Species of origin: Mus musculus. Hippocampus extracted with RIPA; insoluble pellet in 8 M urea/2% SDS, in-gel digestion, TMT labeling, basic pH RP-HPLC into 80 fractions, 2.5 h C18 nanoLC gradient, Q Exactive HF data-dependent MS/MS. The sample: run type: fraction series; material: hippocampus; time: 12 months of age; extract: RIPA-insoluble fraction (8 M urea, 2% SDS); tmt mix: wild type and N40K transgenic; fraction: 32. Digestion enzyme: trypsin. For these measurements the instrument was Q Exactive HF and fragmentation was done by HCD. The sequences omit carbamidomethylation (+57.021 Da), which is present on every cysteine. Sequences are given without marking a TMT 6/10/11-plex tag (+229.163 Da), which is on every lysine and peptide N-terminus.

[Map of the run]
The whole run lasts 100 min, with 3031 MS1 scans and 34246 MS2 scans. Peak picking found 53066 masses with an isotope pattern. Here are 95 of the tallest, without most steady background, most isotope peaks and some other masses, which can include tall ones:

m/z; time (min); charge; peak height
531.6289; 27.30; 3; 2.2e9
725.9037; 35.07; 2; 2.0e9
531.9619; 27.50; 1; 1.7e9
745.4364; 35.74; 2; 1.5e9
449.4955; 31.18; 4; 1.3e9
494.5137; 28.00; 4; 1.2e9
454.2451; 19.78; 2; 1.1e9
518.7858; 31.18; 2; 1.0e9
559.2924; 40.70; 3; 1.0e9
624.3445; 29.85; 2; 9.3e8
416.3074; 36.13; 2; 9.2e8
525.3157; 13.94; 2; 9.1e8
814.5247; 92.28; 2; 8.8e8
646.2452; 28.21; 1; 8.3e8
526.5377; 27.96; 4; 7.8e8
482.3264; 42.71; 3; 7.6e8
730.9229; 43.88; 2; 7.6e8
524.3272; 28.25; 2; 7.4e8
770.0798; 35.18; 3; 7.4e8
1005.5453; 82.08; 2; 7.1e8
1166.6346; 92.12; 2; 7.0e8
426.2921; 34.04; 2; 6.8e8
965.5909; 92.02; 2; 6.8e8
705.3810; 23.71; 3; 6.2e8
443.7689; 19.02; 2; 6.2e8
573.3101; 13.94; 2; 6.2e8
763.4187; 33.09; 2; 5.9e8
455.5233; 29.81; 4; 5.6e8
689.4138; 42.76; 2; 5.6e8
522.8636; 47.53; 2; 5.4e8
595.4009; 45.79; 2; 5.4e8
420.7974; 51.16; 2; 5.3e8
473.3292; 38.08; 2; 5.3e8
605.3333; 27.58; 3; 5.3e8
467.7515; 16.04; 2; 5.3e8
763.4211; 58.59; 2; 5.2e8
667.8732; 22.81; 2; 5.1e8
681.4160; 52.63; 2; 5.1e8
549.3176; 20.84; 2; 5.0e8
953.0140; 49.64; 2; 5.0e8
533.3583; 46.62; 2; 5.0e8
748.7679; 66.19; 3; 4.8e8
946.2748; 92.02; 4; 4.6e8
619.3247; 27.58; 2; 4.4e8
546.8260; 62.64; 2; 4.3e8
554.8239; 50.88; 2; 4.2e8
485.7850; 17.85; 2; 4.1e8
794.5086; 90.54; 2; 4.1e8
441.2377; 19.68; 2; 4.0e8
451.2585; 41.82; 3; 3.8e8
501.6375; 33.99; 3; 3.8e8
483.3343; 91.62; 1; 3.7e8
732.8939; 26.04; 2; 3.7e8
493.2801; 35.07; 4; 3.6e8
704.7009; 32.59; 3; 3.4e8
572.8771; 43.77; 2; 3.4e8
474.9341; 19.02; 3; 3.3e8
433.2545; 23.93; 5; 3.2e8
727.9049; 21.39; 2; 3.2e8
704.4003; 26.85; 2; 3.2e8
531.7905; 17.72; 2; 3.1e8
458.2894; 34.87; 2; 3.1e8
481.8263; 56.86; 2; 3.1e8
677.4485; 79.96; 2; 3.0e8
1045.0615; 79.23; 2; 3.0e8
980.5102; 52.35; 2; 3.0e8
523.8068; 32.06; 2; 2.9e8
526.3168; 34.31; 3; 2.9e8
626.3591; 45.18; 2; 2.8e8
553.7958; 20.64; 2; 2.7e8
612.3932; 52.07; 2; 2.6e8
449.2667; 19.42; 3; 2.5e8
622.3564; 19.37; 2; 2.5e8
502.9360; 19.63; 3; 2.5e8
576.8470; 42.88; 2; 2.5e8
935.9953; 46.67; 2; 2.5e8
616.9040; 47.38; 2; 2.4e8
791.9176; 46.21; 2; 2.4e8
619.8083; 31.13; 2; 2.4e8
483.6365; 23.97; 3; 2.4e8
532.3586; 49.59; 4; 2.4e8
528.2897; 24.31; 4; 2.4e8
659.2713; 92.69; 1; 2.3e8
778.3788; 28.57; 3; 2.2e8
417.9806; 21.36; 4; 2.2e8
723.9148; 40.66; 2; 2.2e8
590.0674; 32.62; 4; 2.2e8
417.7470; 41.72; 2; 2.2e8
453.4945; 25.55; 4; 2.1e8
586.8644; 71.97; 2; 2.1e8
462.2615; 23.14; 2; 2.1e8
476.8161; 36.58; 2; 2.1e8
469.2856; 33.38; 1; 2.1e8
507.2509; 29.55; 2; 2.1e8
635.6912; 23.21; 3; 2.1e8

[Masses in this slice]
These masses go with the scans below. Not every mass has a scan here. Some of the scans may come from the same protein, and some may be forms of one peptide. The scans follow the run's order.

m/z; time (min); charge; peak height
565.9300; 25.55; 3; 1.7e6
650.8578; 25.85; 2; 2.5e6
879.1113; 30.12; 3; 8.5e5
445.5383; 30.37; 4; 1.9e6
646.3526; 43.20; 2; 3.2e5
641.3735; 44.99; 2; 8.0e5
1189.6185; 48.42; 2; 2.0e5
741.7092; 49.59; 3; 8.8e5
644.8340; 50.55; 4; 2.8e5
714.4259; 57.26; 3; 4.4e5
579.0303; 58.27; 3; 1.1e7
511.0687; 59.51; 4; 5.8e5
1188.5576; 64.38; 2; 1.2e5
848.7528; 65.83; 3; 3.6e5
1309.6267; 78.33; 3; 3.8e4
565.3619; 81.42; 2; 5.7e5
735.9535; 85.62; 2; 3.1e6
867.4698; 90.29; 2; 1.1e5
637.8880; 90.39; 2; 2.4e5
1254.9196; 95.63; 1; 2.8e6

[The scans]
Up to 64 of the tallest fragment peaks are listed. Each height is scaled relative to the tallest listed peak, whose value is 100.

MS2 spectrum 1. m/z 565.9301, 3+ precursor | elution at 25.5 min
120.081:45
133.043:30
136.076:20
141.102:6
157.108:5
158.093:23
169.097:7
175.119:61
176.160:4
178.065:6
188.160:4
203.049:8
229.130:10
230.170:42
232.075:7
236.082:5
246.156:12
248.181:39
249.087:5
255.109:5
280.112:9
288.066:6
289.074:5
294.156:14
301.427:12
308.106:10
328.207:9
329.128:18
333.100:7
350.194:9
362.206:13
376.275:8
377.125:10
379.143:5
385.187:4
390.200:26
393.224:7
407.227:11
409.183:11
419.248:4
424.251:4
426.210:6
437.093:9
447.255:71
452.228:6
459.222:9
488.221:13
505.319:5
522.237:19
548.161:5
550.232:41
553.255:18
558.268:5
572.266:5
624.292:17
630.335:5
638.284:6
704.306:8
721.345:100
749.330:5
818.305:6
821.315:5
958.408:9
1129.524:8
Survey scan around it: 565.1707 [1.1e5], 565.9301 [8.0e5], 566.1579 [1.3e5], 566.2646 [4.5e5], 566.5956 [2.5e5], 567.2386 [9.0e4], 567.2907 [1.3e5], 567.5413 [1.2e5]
Explained peaks: 175.119 = y1 +R, 246.156 = y2 +A, 393.224 = y3 +F, 553.255 = y4 +C, 624.292 = y5 +A, 721.345 = y6 +P, 390.200 = b1 +C, 550.232 = b2 +C, 704.306 = b4 +PG, 488.221 = b6++ +RD, 572.266 = b8++ +PA, 157.108 = y1-H2O, 158.093 = y1-NH3, 229.130 = y2-NH3, 1129.524 = y10-NH3, 958.408 = b6-NH3, 362.206 = a1, 522.237 = a2, 141.102 = internal PA-CO, 169.097 = internal PA, 232.075 = internal AC, 280.112 = internal CF-CO, 308.106 = internal CF, 329.128 = internal PAC, 379.143 = internal ACF, 426.210 = internal PGRD, 120.081 = imm. F, 133.043 = imm. C(cam), 230.170 = cleaved tag
Suggested sequence: CCPGRDPACFAR (0.99)
From: Somatomedin-B and thrombospondin type-1 domain-containing protein (Sbspon, Q3UPR9)

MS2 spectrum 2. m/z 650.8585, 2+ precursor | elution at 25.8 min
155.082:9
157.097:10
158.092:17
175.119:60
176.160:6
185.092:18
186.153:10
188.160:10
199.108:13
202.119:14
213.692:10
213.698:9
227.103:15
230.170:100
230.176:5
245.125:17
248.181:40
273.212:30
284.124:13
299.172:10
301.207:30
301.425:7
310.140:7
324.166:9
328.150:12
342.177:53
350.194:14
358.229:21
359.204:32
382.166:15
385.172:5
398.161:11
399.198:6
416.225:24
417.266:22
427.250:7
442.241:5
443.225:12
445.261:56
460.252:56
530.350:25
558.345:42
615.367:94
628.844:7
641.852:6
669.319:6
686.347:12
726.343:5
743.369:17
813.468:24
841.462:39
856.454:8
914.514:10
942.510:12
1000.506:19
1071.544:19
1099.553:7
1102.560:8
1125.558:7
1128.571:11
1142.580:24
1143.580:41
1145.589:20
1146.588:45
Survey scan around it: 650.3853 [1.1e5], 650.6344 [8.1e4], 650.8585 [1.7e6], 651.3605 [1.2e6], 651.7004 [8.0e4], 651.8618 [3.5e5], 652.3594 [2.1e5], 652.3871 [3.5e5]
Explained peaks: 175.119 = y1 +R, 359.204 = y3 +PS, 460.252 = y4 +T, 686.347 = y6 +PE, 743.369 = y7 +G, 856.454 = y8 +L, 1000.506 = y10 +GS, 301.207 = b1 +A, 358.229 = b2 +G, 445.261 = b3 +S, 558.345 = b4 +L, 615.367 = b5 +G, 841.462 = b7 +PE, 942.510 = b8 +T, 158.092 = y1-NH3, 245.125 = y2-NH3, 342.177 = y3-NH3, 442.241 = y4-H2O, 443.225 = y4-NH3, 669.319 = y6-NH3, 726.343 = y7-NH3, 427.250 = b3-H2O, 273.212 = a1, 417.266 = a3, 530.350 = a4, 813.468 = a7, 914.514 = a8, 641.852 = prec-H2O++, 155.082 = internal GP, 157.097 = internal PS-CO, 185.092 = internal PS, 199.108 = internal TP, 227.103 = internal PE, 284.124 = internal GPE, 310.140 = internal PET-H2O, 328.150 = internal PET, 385.172 = internal GPET, 230.170 = cleaved tag
Suggested sequence: AGSLGPETPSR (0.99)
From: Serine/threonine-protein kinase WNK2 (Wnk2, Q3UH66)

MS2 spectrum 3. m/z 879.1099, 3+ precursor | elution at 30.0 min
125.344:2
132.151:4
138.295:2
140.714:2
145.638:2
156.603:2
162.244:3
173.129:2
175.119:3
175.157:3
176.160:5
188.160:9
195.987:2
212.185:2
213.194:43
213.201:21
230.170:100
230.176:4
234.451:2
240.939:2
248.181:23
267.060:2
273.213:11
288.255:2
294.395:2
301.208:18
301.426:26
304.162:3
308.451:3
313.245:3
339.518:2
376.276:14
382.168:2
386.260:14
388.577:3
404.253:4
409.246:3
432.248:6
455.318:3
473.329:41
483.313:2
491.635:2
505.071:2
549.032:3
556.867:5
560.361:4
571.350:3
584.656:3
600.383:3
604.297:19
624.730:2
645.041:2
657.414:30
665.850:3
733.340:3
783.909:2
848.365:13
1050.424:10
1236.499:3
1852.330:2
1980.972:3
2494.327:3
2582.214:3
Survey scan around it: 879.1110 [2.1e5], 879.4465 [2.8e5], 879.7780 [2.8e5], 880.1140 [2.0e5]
Explained peaks: 376.276 = y1 +K, 473.329 = y2 +P, 560.361 = y3 +S, 657.414 = y4 +P, 301.208 = b1 +A, 432.248 = b2 +M, 604.297 = b4 +GD, 733.340 = b5 +E, 848.365 = b6 +D, 1050.424 = b8 +SD, 455.318 = y2-H2O, 273.213 = a1, 404.253 = a2, 230.170 = cleaved tag
Suggested sequence: AMGDEDSDESGGGSPKPSPK (0.99)
From: Disks large-associated protein 4 (Dlgap4, B1AZP2)

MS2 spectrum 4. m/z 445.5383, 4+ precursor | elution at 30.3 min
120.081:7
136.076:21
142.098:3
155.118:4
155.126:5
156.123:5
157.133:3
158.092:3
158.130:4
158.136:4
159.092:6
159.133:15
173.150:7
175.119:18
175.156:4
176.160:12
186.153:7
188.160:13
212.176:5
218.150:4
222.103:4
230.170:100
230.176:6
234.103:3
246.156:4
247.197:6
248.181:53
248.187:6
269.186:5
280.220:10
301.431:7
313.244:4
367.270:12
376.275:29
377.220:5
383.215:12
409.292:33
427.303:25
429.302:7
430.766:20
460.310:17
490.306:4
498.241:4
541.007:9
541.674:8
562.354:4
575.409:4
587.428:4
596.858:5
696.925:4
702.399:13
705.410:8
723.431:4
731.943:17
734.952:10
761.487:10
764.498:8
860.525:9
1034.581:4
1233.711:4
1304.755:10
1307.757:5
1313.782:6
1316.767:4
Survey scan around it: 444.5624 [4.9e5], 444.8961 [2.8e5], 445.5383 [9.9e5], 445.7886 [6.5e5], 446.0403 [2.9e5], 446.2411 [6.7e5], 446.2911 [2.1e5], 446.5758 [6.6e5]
Explained peaks: 376.275 = y1 +K, 367.270 = y2++ +K, 460.310 = y3++ +W, 596.858 = y6++ +TGD, 587.428 = b1 +K, 860.525 = b4 +TGD, 430.766 = b4++, 159.092 = imm. W, 230.170 = cleaved tag
Suggested sequence: KTGDWKK (0.98)
From: Nesprin-1 (Syne1, Q6ZWR6)

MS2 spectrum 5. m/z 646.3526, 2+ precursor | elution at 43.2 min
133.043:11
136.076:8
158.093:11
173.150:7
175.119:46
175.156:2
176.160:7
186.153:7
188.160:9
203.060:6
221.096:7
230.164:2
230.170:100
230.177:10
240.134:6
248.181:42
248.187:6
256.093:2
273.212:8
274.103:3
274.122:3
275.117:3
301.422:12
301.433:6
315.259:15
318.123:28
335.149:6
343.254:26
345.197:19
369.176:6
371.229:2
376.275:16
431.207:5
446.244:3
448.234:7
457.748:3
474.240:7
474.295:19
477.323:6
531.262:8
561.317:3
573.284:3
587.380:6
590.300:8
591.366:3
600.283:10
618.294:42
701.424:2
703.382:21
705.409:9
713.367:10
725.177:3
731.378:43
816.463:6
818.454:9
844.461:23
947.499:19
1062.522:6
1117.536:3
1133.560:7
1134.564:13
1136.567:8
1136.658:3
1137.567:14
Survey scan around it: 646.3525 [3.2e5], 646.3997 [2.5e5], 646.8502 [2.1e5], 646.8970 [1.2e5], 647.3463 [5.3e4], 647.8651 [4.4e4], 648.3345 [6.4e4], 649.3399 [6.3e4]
Explained peaks: 175.119 = y1 +R, 335.149 = y2 +C, 448.234 = y3 +L, 561.317 = y4 +L, 818.454 = y7 +GSL, 947.499 = y8 +E, 345.197 = b1 +D, 474.240 = b2 +E, 531.262 = b3 +G, 618.294 = b4 +S, 731.378 = b5 +L, 844.461 = b6 +L, 158.093 = y1-NH3, 318.123 = y2-NH3, 431.207 = y3-NH3, 600.283 = b4-H2O, 713.367 = b5-H2O, 446.244 = a2, 590.300 = a4, 703.382 = a5, 816.463 = a6, 256.093 = internal EGS-H2O, 274.103 = internal EGS, 371.229 = internal GSLL, 133.043 = imm. C(cam), 230.170 = cleaved tag
Suggested sequence: DEGSLLLCR (0.90)
From: Protein tyrosine phosphatase domain-containing protein 1 (Ptpdc1, Q6NZK8)

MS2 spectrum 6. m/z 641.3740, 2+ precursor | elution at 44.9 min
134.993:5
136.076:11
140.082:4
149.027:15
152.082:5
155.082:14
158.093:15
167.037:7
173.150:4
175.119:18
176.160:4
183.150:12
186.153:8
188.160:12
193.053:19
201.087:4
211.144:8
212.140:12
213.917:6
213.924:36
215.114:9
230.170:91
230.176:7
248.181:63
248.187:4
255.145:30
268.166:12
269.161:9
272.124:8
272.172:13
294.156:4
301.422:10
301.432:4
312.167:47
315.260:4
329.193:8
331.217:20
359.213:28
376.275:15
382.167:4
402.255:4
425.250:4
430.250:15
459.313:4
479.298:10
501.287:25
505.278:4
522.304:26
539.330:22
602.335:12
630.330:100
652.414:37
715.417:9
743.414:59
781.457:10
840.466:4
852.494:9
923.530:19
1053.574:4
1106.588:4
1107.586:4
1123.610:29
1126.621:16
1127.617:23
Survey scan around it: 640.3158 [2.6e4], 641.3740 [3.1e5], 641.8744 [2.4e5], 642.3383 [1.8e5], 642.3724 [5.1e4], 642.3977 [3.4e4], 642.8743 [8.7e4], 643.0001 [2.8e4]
Explained peaks: 175.119 = y1 +R, 272.172 = y2 +P, 329.193 = y3 +G, 539.330 = y5 +PL, 652.414 = y6 +L, 781.457 = y7 +E, 852.494 = y8 +A, 923.530 = y9 +A, 359.213 = b1 +E, 430.250 = b2 +A, 501.287 = b3 +A, 630.330 = b4 +E, 743.414 = b5 +L, 840.466 = b6 +P, 158.093 = y1-NH3, 255.145 = y2-NH3, 312.167 = y3-NH3, 425.250 = y4-NH3, 522.304 = y5-NH3, 331.217 = a1, 402.255 = a2, 602.335 = a4, 715.417 = a5, 155.082 = internal GP, 183.150 = internal LP-CO, 201.087 = internal AE, 211.144 = internal LP, 268.166 = internal PLG, 272.124 = internal AAE, 230.170 = cleaved tag
Suggested sequence: EAAELPLGPR (0.99)
From: Nesprin-1 (Syne1, Q6ZWR6)

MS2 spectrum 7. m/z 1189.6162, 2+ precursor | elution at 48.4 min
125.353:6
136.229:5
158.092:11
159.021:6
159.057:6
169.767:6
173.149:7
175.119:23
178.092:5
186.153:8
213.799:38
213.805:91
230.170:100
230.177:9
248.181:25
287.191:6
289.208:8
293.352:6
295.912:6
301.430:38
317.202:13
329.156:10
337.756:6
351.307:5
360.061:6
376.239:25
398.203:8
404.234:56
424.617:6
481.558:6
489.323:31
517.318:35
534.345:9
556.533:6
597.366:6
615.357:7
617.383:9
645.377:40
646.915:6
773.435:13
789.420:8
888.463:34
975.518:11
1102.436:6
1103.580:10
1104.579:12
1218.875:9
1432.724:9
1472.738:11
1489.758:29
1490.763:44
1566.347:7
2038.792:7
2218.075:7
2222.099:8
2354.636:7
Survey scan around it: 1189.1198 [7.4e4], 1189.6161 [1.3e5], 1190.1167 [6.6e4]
Explained peaks: 175.119 = y1 +R, 615.357 = y6, 789.420 = y8 +SS, 975.518 = y10 +SV, 1103.580 = y11 +Q, 317.202 = b1 +S, 404.234 = b2 +S, 517.318 = b3 +L, 645.377 = b4 +Q, 773.435 = b5 +Q, 888.463 = b6 +D, 158.092 = y1-NH3, 329.156 = y3-NH3, 1472.738 = y15-NH3, 289.208 = a1, 376.239 = a2, 489.323 = a3, 617.383 = a4, 230.170 = cleaved tag, 1104.579 = y11 iso1
Suggested sequence: SSLQQDGTVEQSVSSGLVNGR isolated at M+1 (0.99)
From: MICAL-like protein 1 (Micall1, Q8BGT6)

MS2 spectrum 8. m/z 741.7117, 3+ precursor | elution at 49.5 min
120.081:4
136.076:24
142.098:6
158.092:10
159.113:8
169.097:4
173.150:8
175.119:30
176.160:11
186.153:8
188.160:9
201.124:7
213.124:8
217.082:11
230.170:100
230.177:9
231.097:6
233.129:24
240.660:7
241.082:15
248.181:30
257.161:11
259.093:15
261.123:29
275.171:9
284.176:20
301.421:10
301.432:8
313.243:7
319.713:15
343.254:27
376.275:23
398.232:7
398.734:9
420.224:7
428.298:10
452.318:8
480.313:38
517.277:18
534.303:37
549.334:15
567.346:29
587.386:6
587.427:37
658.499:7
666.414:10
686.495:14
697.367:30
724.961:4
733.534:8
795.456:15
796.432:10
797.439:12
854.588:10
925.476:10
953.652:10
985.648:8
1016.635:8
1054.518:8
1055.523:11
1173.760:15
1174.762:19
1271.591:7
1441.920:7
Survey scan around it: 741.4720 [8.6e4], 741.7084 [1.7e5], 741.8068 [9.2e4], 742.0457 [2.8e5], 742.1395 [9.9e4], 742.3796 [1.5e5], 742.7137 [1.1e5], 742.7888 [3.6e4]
Explained peaks: 175.119 = y1 +R, 534.303 = y4 +PYV, 697.367 = y5 +Y, 796.432 = y6 +V, 925.476 = y7 +E, 1054.518 = y8 +E, 343.254 = b1 +L, 480.313 = b2 +H, 240.660 = b2++, 567.346 = b3 +S, 284.176 = b3++, 666.414 = b4 +V, 795.456 = b5 +E, 398.232 = b5++, 158.092 = y1-NH3, 257.161 = y2-NH3, 420.224 = y3-NH3, 517.277 = y4-NH3, 549.334 = b3-H2O, 275.171 = b3-H2O++, 452.318 = a2, 136.076 = imm. Y, 230.170 = cleaved tag
Suggested sequence: LHSVEASSEEEVYPYVR (0.99)
From: Vacuolar protein sorting-associated protein 8 homolog (Vps8, Q0P5W1)

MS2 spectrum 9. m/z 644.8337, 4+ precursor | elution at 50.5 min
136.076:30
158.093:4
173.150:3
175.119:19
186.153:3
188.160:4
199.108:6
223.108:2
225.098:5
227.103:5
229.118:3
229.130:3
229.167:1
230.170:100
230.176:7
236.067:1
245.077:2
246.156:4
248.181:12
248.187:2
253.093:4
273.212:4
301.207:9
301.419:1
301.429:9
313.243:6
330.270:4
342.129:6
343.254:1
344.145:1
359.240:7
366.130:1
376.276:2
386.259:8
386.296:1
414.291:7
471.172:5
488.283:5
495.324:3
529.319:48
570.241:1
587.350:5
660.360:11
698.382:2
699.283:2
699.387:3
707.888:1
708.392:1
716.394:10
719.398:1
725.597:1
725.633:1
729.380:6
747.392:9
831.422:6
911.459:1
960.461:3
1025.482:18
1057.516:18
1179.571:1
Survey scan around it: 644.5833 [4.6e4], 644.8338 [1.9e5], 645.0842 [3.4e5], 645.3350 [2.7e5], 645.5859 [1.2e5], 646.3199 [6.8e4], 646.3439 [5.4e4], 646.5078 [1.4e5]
Explained peaks: 175.119 = y1 +R, 246.156 = y2 +A, 359.240 = y3 +L, 488.283 = y4 +E, 587.350 = y5 +V, 716.394 = y6 +E, 831.422 = y7 +D, 960.461 = y8 +E, 1057.516 = y9 +P, 707.888 = y10++ +K, 301.207 = b1 +A, 414.291 = b2 +L, 529.319 = b3 +D, 660.360 = b4 +M, 747.392 = b5 +S, 1025.482 = b7 +YD, 158.093 = y1-NH3, 229.130 = y2-NH3, 698.382 = y6-H2O, 729.380 = b5-H2O, 273.212 = a1, 386.296 = a2, 719.398 = a5, 199.108 = internal PE-CO, 225.098 = internal DH-CO, 227.103 = internal PE, 229.118 = internal LD, 245.077 = internal ED, 253.093 = internal DH, 342.129 = internal PED, 344.145 = internal DEV, 366.130 = internal SYD, 471.172 = internal PEDE, 495.324 = internal HK, 570.241 = internal PEDEV, 699.283 = internal PEDEVE, 699.387 = internal KPED, 136.076 = imm. Y, 230.170 = cleaved tag, 708.392 = y10++ iso1
Suggested sequence: ALDMSYDHKPEDEVELAR (0.99)
From: Protein phosphatase 1G (Ppm1g, Q61074)

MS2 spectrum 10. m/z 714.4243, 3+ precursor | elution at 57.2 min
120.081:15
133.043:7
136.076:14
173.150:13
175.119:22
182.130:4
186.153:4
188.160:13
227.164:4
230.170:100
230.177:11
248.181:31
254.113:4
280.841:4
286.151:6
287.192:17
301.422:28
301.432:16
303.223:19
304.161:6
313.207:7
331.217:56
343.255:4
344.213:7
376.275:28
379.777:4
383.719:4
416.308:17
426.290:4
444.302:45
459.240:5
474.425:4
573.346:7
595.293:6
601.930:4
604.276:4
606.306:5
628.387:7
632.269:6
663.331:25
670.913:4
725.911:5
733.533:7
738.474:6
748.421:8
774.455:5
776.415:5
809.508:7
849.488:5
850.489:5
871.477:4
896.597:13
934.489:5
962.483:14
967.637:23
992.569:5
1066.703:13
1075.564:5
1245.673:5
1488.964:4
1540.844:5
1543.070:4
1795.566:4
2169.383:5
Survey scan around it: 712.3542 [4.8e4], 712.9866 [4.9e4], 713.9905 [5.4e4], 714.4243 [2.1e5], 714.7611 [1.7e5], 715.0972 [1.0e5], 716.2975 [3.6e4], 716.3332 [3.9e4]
Explained peaks: 376.275 = y1 +K, 733.533 = y2 +K, 896.597 = y3 +Y, 967.637 = y4 +A, 1066.703 = y5 +V, 849.488 = y11++, 331.217 = b1 +T, 444.302 = b2 +L, 628.387 = b4 +PS, 962.483 = b7 +SSC, 1075.564 = b8 +L, 1245.673 = b10 +VA, 426.290 = b2-H2O, 303.223 = a1, 416.308 = a2, 934.489 = a7, 632.269 = internal PSSSCL, 133.043 = imm. C(cam), 136.076 = imm. Y, 230.170 = cleaved tag
Suggested sequence: TLPSSSCLVAYKK (0.99)
From: Disks large-associated protein 4 (Dlgap4, B1AZP2)

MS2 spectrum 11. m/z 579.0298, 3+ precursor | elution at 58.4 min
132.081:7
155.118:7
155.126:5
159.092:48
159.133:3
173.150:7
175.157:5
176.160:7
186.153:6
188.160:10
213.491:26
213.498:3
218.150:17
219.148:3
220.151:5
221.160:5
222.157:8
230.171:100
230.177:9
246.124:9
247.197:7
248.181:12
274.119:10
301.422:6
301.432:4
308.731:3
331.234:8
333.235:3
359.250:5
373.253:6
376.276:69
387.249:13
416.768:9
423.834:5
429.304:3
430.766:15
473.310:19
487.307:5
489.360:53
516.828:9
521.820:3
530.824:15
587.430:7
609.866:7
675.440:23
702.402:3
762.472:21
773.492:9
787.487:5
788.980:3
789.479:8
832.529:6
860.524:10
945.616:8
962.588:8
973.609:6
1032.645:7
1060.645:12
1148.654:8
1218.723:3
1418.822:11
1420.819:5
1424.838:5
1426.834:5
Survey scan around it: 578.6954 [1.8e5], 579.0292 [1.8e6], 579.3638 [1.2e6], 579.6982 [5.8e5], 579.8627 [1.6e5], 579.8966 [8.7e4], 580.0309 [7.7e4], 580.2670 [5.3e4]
Explained peaks: 376.276 = y1 +K, 489.360 = y2 +L, 675.440 = y3 +W, 762.472 = y4 +S, 962.588 = y6 +SL, 1148.654 = y8 +GE, 587.430 = b1 +K, 773.492 = b3 +GE, 387.249 = b3++, 860.524 = b4 +S, 430.766 = b4++, 973.609 = b5 +L, 487.307 = b5++, 1060.645 = b6 +S, 530.824 = b6++, 359.250 = y1-NH3, 521.820 = b6-H2O++, 832.529 = a4, 945.616 = a5, 1032.645 = a6, 246.124 = internal SW-CO, 274.119 = internal SW, 159.092 = imm. W, 230.171 = cleaved tag
Suggested sequence: KGESLSWLK (0.99)
From: Nesprin-1 (Syne1, Q6ZWR6)

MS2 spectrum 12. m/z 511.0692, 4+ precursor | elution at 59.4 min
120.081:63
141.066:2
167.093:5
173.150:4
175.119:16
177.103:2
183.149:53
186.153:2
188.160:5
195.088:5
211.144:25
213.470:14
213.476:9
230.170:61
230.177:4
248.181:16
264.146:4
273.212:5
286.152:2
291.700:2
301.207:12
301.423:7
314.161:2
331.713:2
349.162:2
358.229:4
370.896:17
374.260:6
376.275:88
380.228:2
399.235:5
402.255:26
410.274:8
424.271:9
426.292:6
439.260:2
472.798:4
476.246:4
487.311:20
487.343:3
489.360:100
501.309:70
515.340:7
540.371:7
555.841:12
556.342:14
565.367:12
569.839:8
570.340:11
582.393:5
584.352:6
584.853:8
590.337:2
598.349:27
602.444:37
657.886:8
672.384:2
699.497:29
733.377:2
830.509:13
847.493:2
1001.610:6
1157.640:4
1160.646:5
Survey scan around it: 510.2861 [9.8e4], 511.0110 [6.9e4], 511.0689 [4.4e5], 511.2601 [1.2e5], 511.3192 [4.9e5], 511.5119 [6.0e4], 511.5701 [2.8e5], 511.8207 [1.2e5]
Explained peaks: 376.275 = y1 +K, 489.360 = y2 +I, 602.444 = y3 +L, 699.497 = y4 +P, 426.292 = b2 +PV, 582.393 = b3 +R, 291.700 = b3++, 424.271 = b6++ +PPA, 472.798 = b7++ +P, 1001.610 = b8 +G, 501.309 = b8++, 569.839 = b9++ +H, 380.228 = b9+++, 598.349 = b10++ +G, 399.235 = b10+++, 565.367 = b3-NH3, 331.713 = b4-NH3++, 830.509 = b6-NH3, 167.093 = internal GH-CO, 183.149 = internal PL-CO, 195.088 = internal GH, 211.144 = internal PL, 349.162 = internal PGHG, 120.081 = imm. F, 230.170 = cleaved tag
Suggested sequence: PVRPPAPGHGFPLIK (0.99)
From: MICAL-like protein 1 (Micall1, Q8BGT6)

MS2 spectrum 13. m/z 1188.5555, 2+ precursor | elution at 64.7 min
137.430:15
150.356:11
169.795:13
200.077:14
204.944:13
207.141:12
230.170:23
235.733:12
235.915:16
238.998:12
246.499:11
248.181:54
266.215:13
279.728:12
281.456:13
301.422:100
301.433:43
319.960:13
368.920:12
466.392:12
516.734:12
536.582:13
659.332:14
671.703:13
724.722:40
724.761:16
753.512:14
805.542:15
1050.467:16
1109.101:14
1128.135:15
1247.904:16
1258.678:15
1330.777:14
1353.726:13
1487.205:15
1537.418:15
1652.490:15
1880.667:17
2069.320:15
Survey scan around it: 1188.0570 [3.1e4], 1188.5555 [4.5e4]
Explained peaks: none made
Suggested sequence: no peptide assigned

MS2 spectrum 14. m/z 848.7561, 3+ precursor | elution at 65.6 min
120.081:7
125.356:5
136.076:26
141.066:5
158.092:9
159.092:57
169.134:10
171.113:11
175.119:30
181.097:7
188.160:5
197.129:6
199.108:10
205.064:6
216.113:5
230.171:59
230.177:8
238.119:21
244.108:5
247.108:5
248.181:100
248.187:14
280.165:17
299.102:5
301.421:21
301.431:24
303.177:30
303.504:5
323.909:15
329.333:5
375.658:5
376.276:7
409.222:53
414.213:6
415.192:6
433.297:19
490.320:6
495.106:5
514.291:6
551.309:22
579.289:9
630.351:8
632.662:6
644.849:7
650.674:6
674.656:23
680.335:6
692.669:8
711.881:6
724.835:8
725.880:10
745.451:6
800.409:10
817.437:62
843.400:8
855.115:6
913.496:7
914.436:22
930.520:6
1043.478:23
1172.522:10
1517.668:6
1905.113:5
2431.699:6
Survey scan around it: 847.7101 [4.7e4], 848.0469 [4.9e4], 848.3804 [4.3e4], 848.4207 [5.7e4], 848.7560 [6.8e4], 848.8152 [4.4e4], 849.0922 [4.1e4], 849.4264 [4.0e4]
Explained peaks: 175.119 = y1 +R, 303.177 = y3 +GA, 579.289 = y5 +FE, 680.335 = y6 +T, 843.400 = y7 +Y, 914.436 = y8 +A, 1043.478 = y9 +E, 1172.522 = y10 +E, 817.437 = b5, 409.222 = b5++, 930.520 = b6 +L, 514.291 = b7++ +P, 158.092 = y1-NH3, 414.213 = y4-H2O, 415.192 = y4-NH3, 800.409 = b5-NH3, 913.496 = b6-NH3, 171.113 = internal PT-CO, 181.097 = internal PT-H2O, 199.108 = internal PT, 216.113 = internal GW-CO, 244.108 = internal GW, 120.081 = imm. F, 136.076 = imm. Y, 159.092 = imm. W, 230.171 = cleaved tag
Suggested sequence: RQSTDLPTGWEEAYTFEGAR isolated at M+1 (0.99)
From: Pleckstrin homology domain containing, family A member 5 (Plekha5, E9Q6H8)

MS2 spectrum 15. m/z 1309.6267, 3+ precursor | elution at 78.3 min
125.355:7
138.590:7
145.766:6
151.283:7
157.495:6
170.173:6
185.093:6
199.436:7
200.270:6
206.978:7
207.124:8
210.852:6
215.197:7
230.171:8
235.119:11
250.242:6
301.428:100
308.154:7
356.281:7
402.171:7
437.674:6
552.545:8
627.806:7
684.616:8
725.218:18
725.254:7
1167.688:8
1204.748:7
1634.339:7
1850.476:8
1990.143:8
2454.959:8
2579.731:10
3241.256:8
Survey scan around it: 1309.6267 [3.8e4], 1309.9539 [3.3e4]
Explained peaks: none made
Suggested sequence: unidentified

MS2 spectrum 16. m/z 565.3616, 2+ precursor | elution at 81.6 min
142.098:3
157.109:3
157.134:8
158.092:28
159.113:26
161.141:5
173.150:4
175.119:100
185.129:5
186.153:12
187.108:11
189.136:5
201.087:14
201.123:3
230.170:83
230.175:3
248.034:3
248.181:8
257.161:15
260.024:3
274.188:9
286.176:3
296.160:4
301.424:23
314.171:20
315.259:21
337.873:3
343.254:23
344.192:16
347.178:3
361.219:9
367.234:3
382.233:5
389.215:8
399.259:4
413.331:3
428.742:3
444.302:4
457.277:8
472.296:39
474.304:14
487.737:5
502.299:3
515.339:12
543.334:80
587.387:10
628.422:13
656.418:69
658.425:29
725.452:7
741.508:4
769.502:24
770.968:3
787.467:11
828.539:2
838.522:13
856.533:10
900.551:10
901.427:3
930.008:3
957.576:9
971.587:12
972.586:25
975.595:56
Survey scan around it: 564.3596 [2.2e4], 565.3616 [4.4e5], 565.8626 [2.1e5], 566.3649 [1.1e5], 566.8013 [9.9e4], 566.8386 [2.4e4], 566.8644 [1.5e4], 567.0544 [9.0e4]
Explained peaks: 175.119 = y1 +R, 274.188 = y2 +V, 361.219 = y3 +S, 474.304 = y4 +L, 587.387 = y5 +L, 658.425 = y6 +A, 787.467 = y7 +E, 343.254 = b1 +L, 472.296 = b2 +E, 543.334 = b3 +A, 656.418 = b4 +L, 769.502 = b5 +L, 856.533 = b6 +S, 157.109 = y1-H2O, 158.092 = y1-NH3, 257.161 = y2-NH3, 344.192 = y3-NH3, 457.277 = y4-NH3, 838.522 = b6-H2O, 315.259 = a1, 444.302 = a2, 515.339 = a3, 628.422 = a4, 741.508 = a5, 828.539 = a6, 157.134 = internal AL-CO, 159.113 = internal SV-CO, 185.129 = internal AL, 187.108 = internal SV, 201.087 = internal EA, 201.123 = internal LS, 296.160 = internal EAL-H2O, 314.171 = internal EAL, 230.170 = cleaved tag
Suggested sequence: LEALLSVR (0.99)
From: Nesprin-1 (Syne1, Q6ZWR6)

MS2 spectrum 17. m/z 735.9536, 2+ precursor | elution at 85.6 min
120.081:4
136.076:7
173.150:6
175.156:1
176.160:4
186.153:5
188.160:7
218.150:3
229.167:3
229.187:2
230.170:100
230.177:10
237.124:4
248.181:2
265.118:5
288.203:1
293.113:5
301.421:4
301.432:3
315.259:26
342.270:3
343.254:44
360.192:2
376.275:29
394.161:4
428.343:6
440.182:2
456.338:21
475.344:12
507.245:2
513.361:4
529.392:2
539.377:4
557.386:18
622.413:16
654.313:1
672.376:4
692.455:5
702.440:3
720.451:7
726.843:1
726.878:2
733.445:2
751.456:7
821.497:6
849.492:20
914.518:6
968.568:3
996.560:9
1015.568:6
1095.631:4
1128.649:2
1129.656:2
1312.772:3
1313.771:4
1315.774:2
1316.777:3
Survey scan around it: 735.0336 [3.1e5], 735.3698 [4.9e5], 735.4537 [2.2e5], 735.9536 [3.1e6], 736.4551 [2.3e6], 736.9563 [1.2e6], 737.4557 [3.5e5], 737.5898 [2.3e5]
Explained peaks: 376.275 = y1 +K, 475.344 = y2 +V, 622.413 = y3 +F, 751.456 = y4 +E, 914.518 = y5 +Y, 1015.568 = y6 +T, 1128.649 = y7 +L, 343.254 = b1 +L, 456.338 = b2 +L, 557.386 = b3 +T, 720.451 = b4 +Y, 849.492 = b5 +E, 996.560 = b6 +F, 1095.631 = b7 +V, 733.445 = y4-H2O, 539.377 = b3-H2O, 702.440 = b4-H2O, 315.259 = a1, 428.343 = a2, 529.392 = a3, 692.455 = a4, 821.497 = a5, 968.568 = a6, 237.124 = internal TY-CO, 265.118 = internal TY, 293.113 = internal YE, 394.161 = internal TYE, 440.182 = internal YEF, 507.245 = internal LTYE, 120.081 = imm. F, 136.076 = imm. Y, 230.170 = cleaved tag, 1129.656 = y7 iso1
Suggested sequence: LLTYEFVK (0.99)
From: Melanoma-associated antigen D1 (Maged1, Q9QYH6)

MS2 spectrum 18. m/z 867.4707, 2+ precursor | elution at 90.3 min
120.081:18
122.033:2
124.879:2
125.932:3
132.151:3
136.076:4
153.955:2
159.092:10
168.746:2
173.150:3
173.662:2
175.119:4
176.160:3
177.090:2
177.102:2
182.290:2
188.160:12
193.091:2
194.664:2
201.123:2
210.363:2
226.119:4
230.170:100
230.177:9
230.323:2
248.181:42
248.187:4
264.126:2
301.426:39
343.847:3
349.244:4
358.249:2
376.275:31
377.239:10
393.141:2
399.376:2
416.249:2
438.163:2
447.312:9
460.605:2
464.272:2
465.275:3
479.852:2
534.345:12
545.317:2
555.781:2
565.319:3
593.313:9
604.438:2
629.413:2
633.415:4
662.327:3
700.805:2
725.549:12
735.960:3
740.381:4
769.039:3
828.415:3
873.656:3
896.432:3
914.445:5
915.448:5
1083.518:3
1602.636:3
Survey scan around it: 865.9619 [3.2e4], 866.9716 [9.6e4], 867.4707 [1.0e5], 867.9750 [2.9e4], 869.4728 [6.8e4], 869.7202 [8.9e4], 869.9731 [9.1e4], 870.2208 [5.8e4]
Explained peaks: 376.275 = y1 +K, 447.312 = y2 +A, 534.345 = y3 +S, 633.415 = y4 +V, 377.239 = b1 +F, 464.272 = b2 +S, 593.313 = b3 +E, 740.381 = b4 +F, 914.445 = b6 +SS, 896.432 = b6-H2O, 349.244 = a1, 565.319 = a3, 120.081 = imm. F, 159.092 = imm. W, 230.170 = cleaved tag, 915.448 = b6 iso1
Suggested sequence: FSEFSSWVSAK isolated at M+1 (0.99)
From: Nesprin-1 (Syne1, Q6ZWR6)

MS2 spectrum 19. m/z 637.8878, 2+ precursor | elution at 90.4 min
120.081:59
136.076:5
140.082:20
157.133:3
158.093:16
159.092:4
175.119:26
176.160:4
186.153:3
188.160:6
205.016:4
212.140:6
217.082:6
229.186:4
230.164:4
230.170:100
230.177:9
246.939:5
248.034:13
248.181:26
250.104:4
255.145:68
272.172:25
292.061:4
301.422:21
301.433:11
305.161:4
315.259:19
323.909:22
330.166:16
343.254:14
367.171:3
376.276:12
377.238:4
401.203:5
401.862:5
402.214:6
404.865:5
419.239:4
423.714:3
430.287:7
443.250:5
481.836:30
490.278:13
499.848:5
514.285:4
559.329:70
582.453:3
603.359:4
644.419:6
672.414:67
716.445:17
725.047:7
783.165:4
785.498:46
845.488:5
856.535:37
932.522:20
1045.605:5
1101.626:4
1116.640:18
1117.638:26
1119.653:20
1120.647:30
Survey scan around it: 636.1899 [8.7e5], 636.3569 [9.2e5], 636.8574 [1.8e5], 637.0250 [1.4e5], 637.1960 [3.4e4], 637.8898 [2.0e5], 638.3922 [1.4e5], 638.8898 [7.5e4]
Explained peaks: 175.119 = y1 +R, 272.172 = y2 +P, 419.239 = y3 +F, 490.278 = y4 +A, 603.359 = y5 +L, 716.445 = y6 +I, 845.488 = y7 +E, 932.522 = y8 +S, 343.254 = b1 +L, 430.287 = b2 +S, 559.329 = b3 +E, 672.414 = b4 +I, 785.498 = b5 +L, 856.535 = b6 +A, 158.093 = y1-NH3, 255.145 = y2-NH3, 402.214 = y3-NH3, 315.259 = a1, 644.419 = a4, 217.082 = internal SE, 330.166 = internal SEI, 443.250 = internal SEIL, 120.081 = imm. F, 230.170 = cleaved tag
Suggested sequence: LSEILAFPR (0.99)
From: Bridge-like lipid transfer protein family member 1 (Bltp1, A2AAE1)

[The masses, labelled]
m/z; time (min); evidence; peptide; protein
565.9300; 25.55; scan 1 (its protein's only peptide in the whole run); CCPGRDPACFAR; Sbspon (rests on one peptide)
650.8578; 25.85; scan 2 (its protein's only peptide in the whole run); AGSLGPETPSR; Wnk2 (rests on one peptide)
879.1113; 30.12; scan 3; AMGDEDSDESGGGSPKPSPK; Dlgap4
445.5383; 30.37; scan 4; KTGDWKK; Syne1
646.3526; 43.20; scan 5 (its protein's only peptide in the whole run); DEGSLLLCR; Ptpdc1 (rests on one peptide)
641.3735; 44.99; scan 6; EAAELPLGPR; Syne1
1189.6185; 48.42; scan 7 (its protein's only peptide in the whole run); SSLQQDGTVEQSVSSGLVNGR isolated at M+1; Micall1 (rests on one peptide)
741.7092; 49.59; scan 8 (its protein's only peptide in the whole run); LHSVEASSEEEVYPYVR; Vps8 (rests on one peptide)
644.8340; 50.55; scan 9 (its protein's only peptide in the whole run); ALDMSYDHKPEDEVELAR; Ppm1g (rests on one peptide)
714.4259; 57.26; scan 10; TLPSSSCLVAYKK; Dlgap4
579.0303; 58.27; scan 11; KGESLSWLK; Syne1
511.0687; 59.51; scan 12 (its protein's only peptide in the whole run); PVRPPAPGHGFPLIK; Micall1 (rests on one peptide)
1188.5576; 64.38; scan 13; unassigned; -
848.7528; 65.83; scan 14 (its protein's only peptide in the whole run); RQSTDLPTGWEEAYTFEGAR isolated at M+1; Plekha5 (rests on one peptide)
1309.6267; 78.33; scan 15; unassigned; -
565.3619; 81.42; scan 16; LEALLSVR; Syne1
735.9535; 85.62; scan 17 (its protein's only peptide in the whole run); LLTYEFVK; Maged1 (rests on one peptide)
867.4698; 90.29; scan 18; FSEFSSWVSAK isolated at M+1; Syne1
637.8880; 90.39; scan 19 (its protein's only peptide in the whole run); LSEILAFPR; Bltp1 (rests on one peptide)
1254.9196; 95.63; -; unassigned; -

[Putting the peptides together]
- Scans 3 and 10: 2 peptides of Disks large-associated protein 4 (Dlgap4, B1AZP2). These scans cover residues 371-390 and 547-559 of its 992 residues.
- Scans 4, 6, 11, 16 and 18: 5 peptides of Nesprin-1 (Syne1, Q6ZWR6). These scans cover residues 914-920, 1133-1143, 1177-1185, 1400-1409 and 3321-3328 of its 8799 residues.
- Scans 7 and 12: 2 peptides of MICAL-like protein 1 (Micall1, Q8BGT6). These scans cover residues 319-339 and 663-677 of its 870 residues.